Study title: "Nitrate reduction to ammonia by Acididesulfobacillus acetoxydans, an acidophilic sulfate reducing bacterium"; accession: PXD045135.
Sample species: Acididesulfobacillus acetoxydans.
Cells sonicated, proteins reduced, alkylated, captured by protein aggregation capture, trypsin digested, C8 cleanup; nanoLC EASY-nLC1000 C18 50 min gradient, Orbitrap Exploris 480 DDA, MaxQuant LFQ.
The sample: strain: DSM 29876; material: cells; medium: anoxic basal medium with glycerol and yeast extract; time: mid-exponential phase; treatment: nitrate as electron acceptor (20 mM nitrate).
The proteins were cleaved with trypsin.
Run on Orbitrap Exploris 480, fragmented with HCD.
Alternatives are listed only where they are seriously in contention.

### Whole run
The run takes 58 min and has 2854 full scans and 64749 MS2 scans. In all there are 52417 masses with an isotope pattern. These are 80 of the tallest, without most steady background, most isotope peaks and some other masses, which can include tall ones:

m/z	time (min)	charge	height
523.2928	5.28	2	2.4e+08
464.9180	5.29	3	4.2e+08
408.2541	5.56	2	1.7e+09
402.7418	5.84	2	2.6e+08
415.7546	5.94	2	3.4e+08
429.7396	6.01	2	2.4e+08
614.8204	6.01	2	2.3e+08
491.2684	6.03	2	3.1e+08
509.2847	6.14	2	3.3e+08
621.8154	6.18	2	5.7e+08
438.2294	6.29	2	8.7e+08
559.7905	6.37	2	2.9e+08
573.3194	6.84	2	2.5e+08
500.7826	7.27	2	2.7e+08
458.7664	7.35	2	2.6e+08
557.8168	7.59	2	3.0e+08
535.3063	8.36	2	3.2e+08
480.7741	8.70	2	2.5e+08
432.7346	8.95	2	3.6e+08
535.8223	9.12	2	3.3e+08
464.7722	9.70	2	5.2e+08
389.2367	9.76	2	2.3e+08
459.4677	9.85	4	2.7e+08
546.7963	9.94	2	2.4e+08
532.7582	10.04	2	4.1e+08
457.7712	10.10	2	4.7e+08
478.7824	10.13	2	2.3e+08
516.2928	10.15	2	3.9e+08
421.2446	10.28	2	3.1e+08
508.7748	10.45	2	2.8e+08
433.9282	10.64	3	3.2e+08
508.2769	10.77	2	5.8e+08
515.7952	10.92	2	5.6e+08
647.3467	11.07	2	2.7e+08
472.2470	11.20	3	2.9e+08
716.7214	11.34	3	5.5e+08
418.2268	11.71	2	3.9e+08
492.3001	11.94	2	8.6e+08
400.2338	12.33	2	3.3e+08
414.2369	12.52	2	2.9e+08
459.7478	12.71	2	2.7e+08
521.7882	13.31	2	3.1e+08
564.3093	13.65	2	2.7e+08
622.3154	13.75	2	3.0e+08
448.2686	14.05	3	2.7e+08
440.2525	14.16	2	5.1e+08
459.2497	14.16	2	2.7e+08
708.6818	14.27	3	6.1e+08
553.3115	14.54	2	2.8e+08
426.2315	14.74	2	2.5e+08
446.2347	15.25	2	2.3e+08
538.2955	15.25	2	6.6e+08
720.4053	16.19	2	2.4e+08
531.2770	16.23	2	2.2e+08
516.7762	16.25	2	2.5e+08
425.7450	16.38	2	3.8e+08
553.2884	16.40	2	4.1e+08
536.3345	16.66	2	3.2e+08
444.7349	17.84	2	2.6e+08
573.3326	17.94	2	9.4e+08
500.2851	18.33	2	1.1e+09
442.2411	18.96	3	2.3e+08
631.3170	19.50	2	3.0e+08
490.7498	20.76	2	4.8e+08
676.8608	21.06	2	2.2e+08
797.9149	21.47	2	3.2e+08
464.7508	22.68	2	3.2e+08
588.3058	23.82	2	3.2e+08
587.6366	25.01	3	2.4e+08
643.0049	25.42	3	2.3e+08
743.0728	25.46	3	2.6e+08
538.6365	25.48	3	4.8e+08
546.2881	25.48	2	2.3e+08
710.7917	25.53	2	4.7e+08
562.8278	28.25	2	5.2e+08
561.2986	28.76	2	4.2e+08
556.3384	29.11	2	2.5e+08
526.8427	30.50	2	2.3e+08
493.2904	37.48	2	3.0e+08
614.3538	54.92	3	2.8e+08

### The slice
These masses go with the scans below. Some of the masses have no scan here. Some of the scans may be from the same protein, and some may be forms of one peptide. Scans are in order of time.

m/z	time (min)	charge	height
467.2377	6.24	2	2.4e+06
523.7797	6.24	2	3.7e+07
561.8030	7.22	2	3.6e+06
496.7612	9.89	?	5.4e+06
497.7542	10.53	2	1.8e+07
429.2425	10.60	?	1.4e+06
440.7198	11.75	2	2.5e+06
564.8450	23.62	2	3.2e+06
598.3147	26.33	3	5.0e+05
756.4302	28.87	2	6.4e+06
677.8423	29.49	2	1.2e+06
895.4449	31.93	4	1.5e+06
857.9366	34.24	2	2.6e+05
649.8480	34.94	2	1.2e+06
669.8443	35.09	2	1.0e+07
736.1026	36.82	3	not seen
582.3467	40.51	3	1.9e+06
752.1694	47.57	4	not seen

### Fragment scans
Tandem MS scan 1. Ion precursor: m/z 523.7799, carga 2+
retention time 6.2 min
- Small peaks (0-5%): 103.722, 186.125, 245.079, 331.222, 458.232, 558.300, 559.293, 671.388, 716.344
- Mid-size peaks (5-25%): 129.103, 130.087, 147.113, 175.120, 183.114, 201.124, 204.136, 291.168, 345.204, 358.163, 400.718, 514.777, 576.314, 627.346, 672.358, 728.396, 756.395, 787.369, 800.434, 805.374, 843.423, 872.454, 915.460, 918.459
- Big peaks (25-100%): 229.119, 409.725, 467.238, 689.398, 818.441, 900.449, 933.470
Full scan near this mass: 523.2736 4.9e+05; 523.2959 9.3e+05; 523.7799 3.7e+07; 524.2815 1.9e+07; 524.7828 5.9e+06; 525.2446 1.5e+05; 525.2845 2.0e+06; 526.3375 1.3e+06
Identified fragments: 129.10 -> y1-H2O | 130.09 -> y1-NH3 | 147.11 -> y1 | 186.13 -> y2-H2O | 201.12 -> a2 | 204.14 -> y2 | 229.12 -> b2 | 245.08 -> int DE | 291.17 -> y3 | 345.20 -> y6^2 | 358.16 -> b3 | 400.72 -> y7-H2O^2 | 409.73 -> y7^2 | 458.23 -> y8-H2O^2 | 467.24 -> y8^2 | 514.78 -> p-H2O^2 | 558.30 -> y5-H2O | 559.29 -> y5-NH3 | 576.31 -> y5 | 627.35 -> b5 | 671.39 -> y6-H2O | 689.40 -> y6 | 728.40 -> a6 | 756.40 -> b6 | 800.43 -> y7-H2O | 818.44 -> y7 | 843.42 -> b7 | 872.45 -> a8 | 900.45 -> b8 | 915.46 -> y8-H2O | 933.47 -> y8
Proposed sequence: LDEIRESGK
Confidence in the match: 99%
Alternative assignments: none in contention

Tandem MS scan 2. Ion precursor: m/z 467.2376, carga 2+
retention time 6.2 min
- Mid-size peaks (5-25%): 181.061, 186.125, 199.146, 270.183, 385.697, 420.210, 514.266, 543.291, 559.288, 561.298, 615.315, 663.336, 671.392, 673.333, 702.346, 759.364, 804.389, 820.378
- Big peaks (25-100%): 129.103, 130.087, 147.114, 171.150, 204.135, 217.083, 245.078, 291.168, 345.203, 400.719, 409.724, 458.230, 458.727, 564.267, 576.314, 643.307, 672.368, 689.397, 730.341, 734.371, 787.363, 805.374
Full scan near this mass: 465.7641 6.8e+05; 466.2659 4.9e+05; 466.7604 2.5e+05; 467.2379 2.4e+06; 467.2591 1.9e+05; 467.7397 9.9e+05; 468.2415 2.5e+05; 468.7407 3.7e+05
Relative to scan 1, this peptide measures about 113.08 Da lighter. The two peak together, so the shorter may have broken off the longer in the ion source. The peaks in common include that scan's y1, y2, y3, y5, y6, y6^2 and y7^2. Moved by the same mass: scan 1's b3 to 245.08 (b2 here), b5 to 514.27 (b4 here), b6 to 643.31 (b5 here), b7 to 730.34 (b6 here), b8 to 787.36 (b7 here).
Identified fragments: 129.10 -> y1-H2O | 130.09 -> y1-NH3 | 147.11 -> y1 | 186.13 -> y2-H2O | 204.14 -> y2 | 217.08 -> a2 | 245.08 -> b2 | 291.17 -> y3 | 345.20 -> y6^2 | 400.72 -> y7-H2O^2 | 409.72 -> y7^2 | 420.21 -> y4 | 458.23 -> p-H2O^2 | 458.73 -> p-NH3^2 | 514.27 -> b4 | 559.29 -> y5-NH3 | 576.31 -> y5 | 615.32 -> a5 | 643.31 -> b5 | 671.39 -> y6-H2O | 672.37 -> y6-NH3 | 689.40 -> y6 | 702.35 -> a6 | 730.34 -> b6 | 759.36 -> a7 | 787.36 -> b7
Proposed sequence: DEIRESGK
Confidence in the match: 99%
Alternative assignments: none in contention

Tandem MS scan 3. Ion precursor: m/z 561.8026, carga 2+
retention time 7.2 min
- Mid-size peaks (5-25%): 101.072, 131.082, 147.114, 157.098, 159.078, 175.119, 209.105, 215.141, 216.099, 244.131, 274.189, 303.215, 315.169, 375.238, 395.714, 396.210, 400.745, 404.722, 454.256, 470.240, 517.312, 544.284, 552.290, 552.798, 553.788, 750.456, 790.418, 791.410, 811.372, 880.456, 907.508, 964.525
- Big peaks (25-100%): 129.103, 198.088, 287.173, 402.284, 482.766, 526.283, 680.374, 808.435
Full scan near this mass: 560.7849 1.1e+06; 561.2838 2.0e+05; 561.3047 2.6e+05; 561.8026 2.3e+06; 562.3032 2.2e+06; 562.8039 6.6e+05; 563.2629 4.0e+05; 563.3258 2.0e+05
Identified fragments: 101.07 -> Q immonium | 129.10 -> y1-H2O | 131.08 -> a2 | 147.11 -> y1 | 157.10 -> int GV | 159.08 -> b2 | 198.09 -> b3-H2O | 216.10 -> b3 | 244.13 -> int SGV | 287.17 -> a4 | 303.22 -> y2 | 315.17 -> b4 | 395.71 -> y6-H2O^2 | 396.21 -> y6-NH3^2 | 402.28 -> y3 | 404.72 -> y6^2 | 454.26 -> y7^2 | 482.77 -> y8^2 | 517.31 -> y4 | 526.28 -> y9^2 | 552.80 -> p-H2O^2 | 680.37 -> y5 | 790.42 -> y6-H2O | 791.41 -> y6-NH3 | 808.44 -> y6 | 907.51 -> y7 | 964.53 -> y8
Proposed sequence: ASGVQYDVRK
Confidence in the match: 99%
Alternative assignments: none in contention

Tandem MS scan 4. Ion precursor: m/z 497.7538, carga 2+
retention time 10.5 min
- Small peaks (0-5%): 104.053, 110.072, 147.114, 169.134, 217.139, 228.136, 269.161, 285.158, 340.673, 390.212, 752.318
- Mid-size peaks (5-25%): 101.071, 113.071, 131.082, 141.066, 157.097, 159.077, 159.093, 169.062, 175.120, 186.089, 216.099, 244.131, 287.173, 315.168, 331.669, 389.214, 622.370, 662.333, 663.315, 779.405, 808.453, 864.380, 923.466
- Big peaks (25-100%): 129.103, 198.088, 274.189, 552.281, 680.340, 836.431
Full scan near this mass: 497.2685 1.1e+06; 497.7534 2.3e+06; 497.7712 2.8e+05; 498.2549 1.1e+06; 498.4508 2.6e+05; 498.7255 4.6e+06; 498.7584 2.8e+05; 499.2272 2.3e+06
Compared with scan 3, the neutral mass is about 128.10 Da lighter. Recurring here: that scan's b2, b3 and b4. Moved by the same mass: that scan's y2 to 175.12 (y1 here), y3 to 274.19 (y2 here), y4 to 389.21 (y3 here), y5 to 552.28 (y4 here), y6 to 680.34 (y5 here).
Identified fragments: 101.07 -> Q immonium | 129.10 -> int GV-CO | 131.08 -> a2 | 141.07 -> b2-H2O | 157.10 -> int GV | 159.08 -> b2 | 175.12 -> y1 | 198.09 -> b3-H2O | 216.10 -> b3 | 228.14 -> int VQ | 244.13 -> int SGV | 274.19 -> y2 | 285.16 -> int GVQ | 287.17 -> a4 | 315.17 -> b4 | 331.67 -> y5-H2O^2 | 340.67 -> y5^2 | 389.21 -> y3 | 390.21 -> y6^2 | 552.28 -> y4 | 662.33 -> y5-H2O | 663.32 -> y5-NH3 | 680.34 -> y5 | 779.41 -> y6 | 836.43 -> y7 | 923.47 -> y8
Proposed sequence: ASGVQYDVR
Confidence in the match: 99%
Alternative assignments: none in contention

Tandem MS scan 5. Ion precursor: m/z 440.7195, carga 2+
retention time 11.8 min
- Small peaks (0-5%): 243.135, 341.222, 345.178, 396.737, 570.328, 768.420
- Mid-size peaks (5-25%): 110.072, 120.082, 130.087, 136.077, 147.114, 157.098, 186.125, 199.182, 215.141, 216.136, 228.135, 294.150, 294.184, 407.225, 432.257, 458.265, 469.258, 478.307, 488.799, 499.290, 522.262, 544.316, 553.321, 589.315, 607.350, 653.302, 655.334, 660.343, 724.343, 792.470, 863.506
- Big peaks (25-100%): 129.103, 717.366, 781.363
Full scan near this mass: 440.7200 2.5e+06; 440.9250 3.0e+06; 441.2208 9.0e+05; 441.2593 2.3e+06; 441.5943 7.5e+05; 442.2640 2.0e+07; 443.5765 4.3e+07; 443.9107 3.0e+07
Identified fragments: 129.10 -> a2 | 130.09 -> y1-NH3 | 147.11 -> y1 | 157.10 -> b2 | 228.14 -> b3 | 294.15 -> y2 | 522.26 -> y4 | 653.30 -> y5 | 660.34 -> y6-CH4SO | 717.37 -> y7-CH4SO | 724.34 -> y6 | 781.36 -> y7
Proposed sequence: VGAMDLM[Oxidation]K
Confidence in the match: 99%
Alternative assignments: none in contention
Further peaks fit a co-eluting peptide: SKELAGKEALFK, 3+, precursor 440.92. Ions: 216.14 -> b2 | 294.18 -> y2 | 345.18 -> b3 | 458.27 -> b4 | 478.31 -> y4 | 607.35 -> y5 | 792.47 -> y7 | 863.51 -> y8

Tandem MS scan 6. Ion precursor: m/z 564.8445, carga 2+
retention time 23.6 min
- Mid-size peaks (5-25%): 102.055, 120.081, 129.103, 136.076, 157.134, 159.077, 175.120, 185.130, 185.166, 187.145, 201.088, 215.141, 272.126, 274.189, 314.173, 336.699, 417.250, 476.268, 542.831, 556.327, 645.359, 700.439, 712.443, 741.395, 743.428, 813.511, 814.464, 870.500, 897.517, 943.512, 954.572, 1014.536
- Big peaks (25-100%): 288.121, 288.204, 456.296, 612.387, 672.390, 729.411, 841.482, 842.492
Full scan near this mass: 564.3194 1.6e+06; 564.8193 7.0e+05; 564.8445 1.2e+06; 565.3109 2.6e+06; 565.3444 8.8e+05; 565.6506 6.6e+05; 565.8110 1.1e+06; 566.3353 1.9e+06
Identified fragments: 102.06 -> E immonium | 175.12 -> y1 | 187.15 -> a2 | 215.14 -> b2 | 288.20 -> y2 | 417.25 -> y3 | 556.33 -> p-NH3^2 | 645.36 -> y5 | 712.44 -> b6 | 841.48 -> b7 | 897.52 -> y7-NH3 | 954.57 -> b8
Proposed sequence: TLLRLDEIR
Confidence in the match: 99%
Alternative assignments: none in contention
Further peaks fit a co-eluting peptide: LAEAMGVPALR, 2+, precursor 564.32. Ions: 185.13 -> b2 | 314.17 -> b3 | 456.30 -> y4 | 612.39 -> y6 | 743.43 -> y7 | 814.46 -> y8 | 943.51 -> y9

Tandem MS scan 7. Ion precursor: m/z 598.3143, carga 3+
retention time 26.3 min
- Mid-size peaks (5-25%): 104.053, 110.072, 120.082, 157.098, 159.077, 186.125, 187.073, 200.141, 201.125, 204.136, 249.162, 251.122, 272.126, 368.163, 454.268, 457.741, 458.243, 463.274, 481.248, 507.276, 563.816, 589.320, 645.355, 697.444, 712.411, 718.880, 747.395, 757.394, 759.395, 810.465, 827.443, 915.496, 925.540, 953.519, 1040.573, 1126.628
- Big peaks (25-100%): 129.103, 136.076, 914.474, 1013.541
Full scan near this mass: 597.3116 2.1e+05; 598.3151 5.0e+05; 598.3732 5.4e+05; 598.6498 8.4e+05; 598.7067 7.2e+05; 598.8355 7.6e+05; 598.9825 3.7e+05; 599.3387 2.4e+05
Identified fragments: 120.08 -> F immonium | 136.08 -> Y immonium | 159.08 -> a2 | 187.07 -> b2 | 368.16 -> int GFY | 457.74 -> y9^2 | 458.24 -> y9^2 isotope | 481.25 -> int LGFY | 507.28 -> y10^2 | 563.82 -> y11^2 | 645.36 -> y12^2 | 712.41 -> y7 | 718.88 -> y13^2 | 747.40 -> y14^2 | 827.44 -> y8 | 914.47 -> y9 | 1013.54 -> y10 | 1126.63 -> y11
Proposed sequence: GELGFYIVSDGSPKPAR
Confidence in the match: 99%
Alternative assignments: none in contention

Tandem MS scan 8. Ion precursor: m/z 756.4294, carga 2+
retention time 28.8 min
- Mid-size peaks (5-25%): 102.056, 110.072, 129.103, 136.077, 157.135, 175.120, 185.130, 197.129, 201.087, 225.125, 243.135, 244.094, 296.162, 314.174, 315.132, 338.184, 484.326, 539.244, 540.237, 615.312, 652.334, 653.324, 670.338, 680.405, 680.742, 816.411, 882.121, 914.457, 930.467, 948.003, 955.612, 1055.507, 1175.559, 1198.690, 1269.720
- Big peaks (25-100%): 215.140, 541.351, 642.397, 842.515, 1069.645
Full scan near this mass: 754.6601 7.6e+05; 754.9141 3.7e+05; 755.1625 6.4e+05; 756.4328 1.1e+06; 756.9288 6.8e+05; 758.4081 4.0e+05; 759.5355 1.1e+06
Identified fragments: 102.06 -> a1 | 157.14 -> int LA-CO | 175.12 -> y1 | 185.13 -> int LA | 197.13 -> int PV | 201.09 -> int AE | 215.14 -> a2 | 225.13 -> b2-H2O | 243.14 -> b2 | 244.09 -> int EN | 296.16 -> b3-H2O | 314.17 -> b3 | 315.13 -> int AEN | 484.33 -> y4 | 539.24 -> b5-H2O | 540.24 -> b5-NH3 | 541.35 -> y5 | 642.40 -> y6 | 652.33 -> b6-H2O | 653.32 -> b6-NH3 | 670.34 -> b6 | 842.52 -> y8 | 955.61 -> y9 | 1069.65 -> y10 | 1198.69 -> y11 | 1269.72 -> y12
Proposed sequence: ELAENLSITGPVLR
Confidence in the match: 99%
Alternative assignments: none in contention

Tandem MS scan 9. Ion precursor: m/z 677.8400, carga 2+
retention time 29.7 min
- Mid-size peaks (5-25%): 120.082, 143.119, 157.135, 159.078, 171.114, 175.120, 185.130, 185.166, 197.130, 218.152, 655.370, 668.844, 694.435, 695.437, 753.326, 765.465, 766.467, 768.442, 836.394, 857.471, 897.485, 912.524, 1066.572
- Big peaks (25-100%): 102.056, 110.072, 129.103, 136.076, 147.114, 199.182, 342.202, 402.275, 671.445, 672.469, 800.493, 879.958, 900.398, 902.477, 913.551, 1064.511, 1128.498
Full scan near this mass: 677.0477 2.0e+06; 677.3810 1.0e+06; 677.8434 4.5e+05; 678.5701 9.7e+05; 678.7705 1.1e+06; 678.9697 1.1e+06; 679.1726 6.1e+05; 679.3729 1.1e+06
Identified fragments: 102.06 -> E immonium | 120.08 -> F immonium | 175.12 -> y1 | 199.18 -> a2 | 342.20 -> b3 | 668.84 -> p-H2O^2 | 753.33 -> y7 | 836.39 -> y8-CH4SO | 900.40 -> y8 | 1064.51 -> y10-CH4SO | 1128.50 -> y10
Proposed sequence: ILDLFEM[Oxidation]SAGSR
Confidence in the match: 90%
Alternative assignments: none in contention
Further peaks fit a co-eluting peptide: KPLLGNAAEGNYEAVVALAK, 3+, precursor 676.71. Ions: 147.11 -> y1 | 218.15 -> y2 | 402.28 -> y4 | 694.44 -> b7 | 765.47 -> b8 | 800.49 -> y8

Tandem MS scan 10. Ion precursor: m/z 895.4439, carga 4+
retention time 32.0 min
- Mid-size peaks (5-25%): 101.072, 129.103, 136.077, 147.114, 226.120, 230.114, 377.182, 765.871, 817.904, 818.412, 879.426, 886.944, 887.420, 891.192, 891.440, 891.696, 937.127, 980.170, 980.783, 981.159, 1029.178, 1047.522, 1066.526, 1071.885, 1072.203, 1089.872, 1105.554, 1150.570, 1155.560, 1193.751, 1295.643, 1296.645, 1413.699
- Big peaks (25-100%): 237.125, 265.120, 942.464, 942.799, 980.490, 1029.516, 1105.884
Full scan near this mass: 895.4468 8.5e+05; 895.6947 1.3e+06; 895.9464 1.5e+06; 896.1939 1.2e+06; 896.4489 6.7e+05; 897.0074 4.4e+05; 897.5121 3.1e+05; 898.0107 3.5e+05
Identified fragments: 101.07 -> Q immonium | 129.10 -> y1-H2O | 136.08 -> Y immonium | 147.11 -> y1 | 237.13 -> a2 | 265.12 -> b2 | 377.18 -> int TQF | 765.87 -> y13^2 | 891.19 -> p-NH3^4 | 891.44 -> p-NH3^4 isotope | 891.70 -> p-NH3^4 2nd isotope | 942.46 -> y24^3 | 942.80 -> y24^3 isotope | 980.17 -> y25^3 | 980.49 -> b16-H2O^2 | 1029.18 -> y26^3 | 1029.52 -> y26^3 isotope | 1071.89 -> y27^3 | 1105.55 -> y28^3 | 1105.88 -> y28^3 isotope | 1296.65 -> y11
Proposed sequence: TYTQFIPYTDRLDYLSAPHNNMAYVQTVEK
Confidence in the match: 60%
Alternative assignments: none in contention

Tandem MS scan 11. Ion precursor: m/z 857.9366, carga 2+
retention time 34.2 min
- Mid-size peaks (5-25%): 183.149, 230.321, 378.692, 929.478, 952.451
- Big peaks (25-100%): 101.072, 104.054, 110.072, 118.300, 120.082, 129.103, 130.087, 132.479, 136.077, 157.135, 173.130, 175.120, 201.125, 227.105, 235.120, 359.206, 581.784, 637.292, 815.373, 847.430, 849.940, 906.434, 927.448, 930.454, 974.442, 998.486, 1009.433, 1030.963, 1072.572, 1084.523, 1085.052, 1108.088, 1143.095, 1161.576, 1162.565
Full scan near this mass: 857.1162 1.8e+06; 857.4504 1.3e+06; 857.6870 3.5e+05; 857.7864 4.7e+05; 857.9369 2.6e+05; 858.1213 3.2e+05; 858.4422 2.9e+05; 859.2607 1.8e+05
Identified fragments: no ion series assigned
Proposed sequence: unknown

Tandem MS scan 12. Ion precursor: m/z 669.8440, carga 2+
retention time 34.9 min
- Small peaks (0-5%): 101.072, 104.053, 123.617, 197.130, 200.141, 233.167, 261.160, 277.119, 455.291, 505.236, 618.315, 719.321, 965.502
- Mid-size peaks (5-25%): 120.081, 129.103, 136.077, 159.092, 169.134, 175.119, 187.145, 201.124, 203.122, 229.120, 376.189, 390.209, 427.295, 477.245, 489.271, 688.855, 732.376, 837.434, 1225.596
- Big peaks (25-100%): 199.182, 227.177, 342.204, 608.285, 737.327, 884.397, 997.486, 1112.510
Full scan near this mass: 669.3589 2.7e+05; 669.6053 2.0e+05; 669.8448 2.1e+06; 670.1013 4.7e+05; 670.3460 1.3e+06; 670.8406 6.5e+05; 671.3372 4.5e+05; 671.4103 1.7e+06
Compared with scan 9, this peptide measures about 15.99 Da lighter. Recurring here: scan 9's b3 and y1. Moved by the same mass: scan 9's y7 to 737.33, y8 to 884.40, y10 to 1112.51.
Identified fragments: 104.05 -> M immonium | 120.08 -> F immonium | 175.12 -> y1 | 199.18 -> a2 | 201.12 -> int LD-CO | 227.18 -> b2 | 229.12 -> int LD | 233.17 -> int LF-CO | 261.16 -> int LF | 277.12 -> int FE | 342.20 -> b3 | 376.19 -> int DLF | 390.21 -> y4 | 427.30 -> a4 | 455.29 -> b4 | 477.25 -> y5 | 489.27 -> int LDLF | 505.24 -> int DLFE | 608.29 -> y6 | 719.32 -> y7-H2O | 737.33 -> y7 | 884.40 -> y8 | 997.49 -> y9 | 1112.51 -> y10 | 1225.60 -> y11
Proposed sequence: ILDLFEMSAGSR
Confidence in the match: 99%
Alternative assignments: none in contention

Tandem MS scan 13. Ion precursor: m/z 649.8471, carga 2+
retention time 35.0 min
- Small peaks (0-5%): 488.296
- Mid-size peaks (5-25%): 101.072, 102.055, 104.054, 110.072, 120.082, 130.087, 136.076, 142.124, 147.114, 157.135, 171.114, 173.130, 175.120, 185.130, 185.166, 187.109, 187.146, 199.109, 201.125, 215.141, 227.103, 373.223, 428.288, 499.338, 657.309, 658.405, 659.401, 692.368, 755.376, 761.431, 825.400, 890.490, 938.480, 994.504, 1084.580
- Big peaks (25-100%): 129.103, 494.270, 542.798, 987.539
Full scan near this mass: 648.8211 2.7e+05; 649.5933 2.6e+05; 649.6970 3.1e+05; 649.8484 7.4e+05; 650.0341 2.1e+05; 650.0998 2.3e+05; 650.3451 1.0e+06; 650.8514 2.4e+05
Identified fragments: 102.06 -> E immonium | 120.08 -> F immonium | 129.10 -> y1-H2O | 130.09 -> y1-NH3 | 147.11 -> y1 | 157.14 -> int AL-CO | 185.13 -> int AL | 187.11 -> a2 | 199.11 -> int PE-CO | 227.10 -> int PE | 428.29 -> y4 | 494.27 -> y8^2 | 542.80 -> y9^2 | 657.31 -> int PPEFW | 761.43 -> y6 | 890.49 -> y7 | 987.54 -> y8 | 1084.58 -> y9
Proposed sequence: DVPPEFWPALK
Confidence in the match: 99%
Alternative assignments: none in contention

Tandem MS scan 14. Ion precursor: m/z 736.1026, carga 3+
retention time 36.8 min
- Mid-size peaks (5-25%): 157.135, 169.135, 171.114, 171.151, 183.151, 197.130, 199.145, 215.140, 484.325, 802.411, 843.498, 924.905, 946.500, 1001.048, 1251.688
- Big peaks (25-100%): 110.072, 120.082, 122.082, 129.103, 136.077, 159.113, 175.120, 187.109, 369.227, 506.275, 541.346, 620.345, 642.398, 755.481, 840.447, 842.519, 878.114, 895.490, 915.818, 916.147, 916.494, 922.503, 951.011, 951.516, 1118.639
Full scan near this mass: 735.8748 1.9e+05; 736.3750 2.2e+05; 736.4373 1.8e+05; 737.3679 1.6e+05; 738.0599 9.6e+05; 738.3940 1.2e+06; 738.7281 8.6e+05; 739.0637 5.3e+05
Relative to scan 8, this peptide measures about 694.44 Da heavier. The peaks in common include scan 8's y1, y4, y5, y6 and y8.
Identified fragments: 159.11 -> a2 | 175.12 -> y1 | 187.11 -> b2 | 484.33 -> y4 | 541.35 -> y5 | 642.40 -> y6 | 755.48 -> y7 | 842.52 -> y8 | 1251.69 -> b12
Proposed sequence: SVGILPKELAENLSITGPVLR
Confidence in the match: 90%
Alternative assignments: none in contention

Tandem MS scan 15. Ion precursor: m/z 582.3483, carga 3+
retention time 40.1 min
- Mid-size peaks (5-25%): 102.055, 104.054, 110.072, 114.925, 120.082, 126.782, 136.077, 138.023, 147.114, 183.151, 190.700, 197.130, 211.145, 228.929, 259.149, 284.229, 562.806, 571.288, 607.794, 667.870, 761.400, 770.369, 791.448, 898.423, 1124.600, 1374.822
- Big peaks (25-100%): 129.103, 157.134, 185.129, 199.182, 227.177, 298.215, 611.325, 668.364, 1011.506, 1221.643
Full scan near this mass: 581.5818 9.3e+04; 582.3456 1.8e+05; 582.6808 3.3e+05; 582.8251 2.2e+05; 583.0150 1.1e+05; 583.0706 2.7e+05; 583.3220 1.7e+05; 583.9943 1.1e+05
Identified fragments: 110.07 -> H immonium | 129.10 -> y1-H2O | 147.11 -> y1 | 157.13 -> a2 | 183.15 -> int LP-CO | 185.13 -> b2 | 199.18 -> int LL-CO | 211.15 -> int LP | 227.18 -> int LL | 298.22 -> b3 | 562.81 -> y9^2 | 611.33 -> y10^2 | 667.87 -> y11^2 | 770.37 -> y6 | 791.45 -> b14-NH3^2 | 898.42 -> y7 | 1011.51 -> y8 | 1124.60 -> y9 | 1221.64 -> y10
Proposed sequence: LALLLPLLQGHDWQK
Confidence in the match: 99%
Alternative assignments: none in contention

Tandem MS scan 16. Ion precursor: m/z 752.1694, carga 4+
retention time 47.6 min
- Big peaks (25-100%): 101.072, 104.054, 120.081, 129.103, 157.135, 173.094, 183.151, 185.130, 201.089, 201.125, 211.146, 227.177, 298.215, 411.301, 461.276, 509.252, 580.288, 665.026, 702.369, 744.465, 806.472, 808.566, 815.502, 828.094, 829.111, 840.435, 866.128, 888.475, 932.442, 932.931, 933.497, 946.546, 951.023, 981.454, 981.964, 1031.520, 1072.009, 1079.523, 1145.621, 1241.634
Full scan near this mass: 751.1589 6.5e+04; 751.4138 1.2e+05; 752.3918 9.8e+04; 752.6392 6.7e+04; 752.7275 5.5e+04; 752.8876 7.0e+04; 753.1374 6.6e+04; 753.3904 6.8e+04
Compared with scan 15, this peptide measures about 1260.63 Da heavier. Shared peaks include that scan's b2 and b3. Shifted by that mass, divided by the ion's charge: that scan's y10^2 to 1241.63 (y22^2 here).
Identified fragments: 101.07 -> Q immonium | 157.14 -> a2 | 185.13 -> b2 | 298.22 -> b3 | 411.30 -> b4 | 509.25 -> y5 | 580.29 -> y6 | 828.09 -> y22^3 | 1079.52 -> y10 | 1241.63 -> y22^2
Proposed sequence: LALLLPLLQGHDWQKTVEEQLAGGGYR
Confidence in the match: 90%
Alternative assignments: none in contention
Further peaks fit a co-eluting peptide: AEMDIPVFHDDQHGTAVVVMAGLINSLK, 4+, precursor 752.63. Ions: 201.09 -> b2 | 461.28 -> y4 | 744.47 -> y7 | 815.50 -> y8 | 946.55 -> y9

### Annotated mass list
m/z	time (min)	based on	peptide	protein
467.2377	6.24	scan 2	DEIRESGK	nuoD
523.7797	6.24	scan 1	LDEIRESGK	nuoD
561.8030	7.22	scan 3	ASGVQYDVRK	nuoD
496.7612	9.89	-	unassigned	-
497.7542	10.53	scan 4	ASGVQYDVR	nuoD
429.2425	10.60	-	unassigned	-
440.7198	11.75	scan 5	VGAMDLM[Oxidation]K	Hut operon positive regulatory protein (A0A8S0WWE3)
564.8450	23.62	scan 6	TLLRLDEIR	nuoD
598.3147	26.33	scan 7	GELGFYIVSDGSPKPAR	nuoD
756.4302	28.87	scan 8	ELAENLSITGPVLR	nuoD
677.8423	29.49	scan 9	ILDLFEM[Oxidation]SAGSR	nuoD
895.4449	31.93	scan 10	TYTQFIPYTDRLDYLSAPHNNMAYVQTVEK (uncertain)	nuoD, if the peptide is right
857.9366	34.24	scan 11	unassigned	-
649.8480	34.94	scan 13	DVPPEFWPALK	nuoD
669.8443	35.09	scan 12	ILDLFEMSAGSR	nuoD
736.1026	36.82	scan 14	SVGILPKELAENLSITGPVLR	nuoD
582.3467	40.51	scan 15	LALLLPLLQGHDWQK	Hut operon positive regulatory protein (A0A8S0WWE3)
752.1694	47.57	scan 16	LALLLPLLQGHDWQKTVEEQLAGGGYR	Hut operon positive regulatory protein (A0A8S0WWE3)

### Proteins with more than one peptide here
- Scans 1, 2, 3, 4, 6, 7, 8, 9, 12, 13 and 14: 10 peptides of NADH-quinone oxidoreductase subunit D (nuoD, A0A8S0X0P8). These scans cover residues 139-150, 164-174, 203-233, 259-271 and 309-325 of its 367 residues. Scan 10 may belong here too.
- Scans 5, 15 and 16: 3 peptides of Hut operon positive regulatory protein (DEACI_0873, A0A8S0WWE3). These scans cover residues 14-40 and 46-53 of its 153 residues.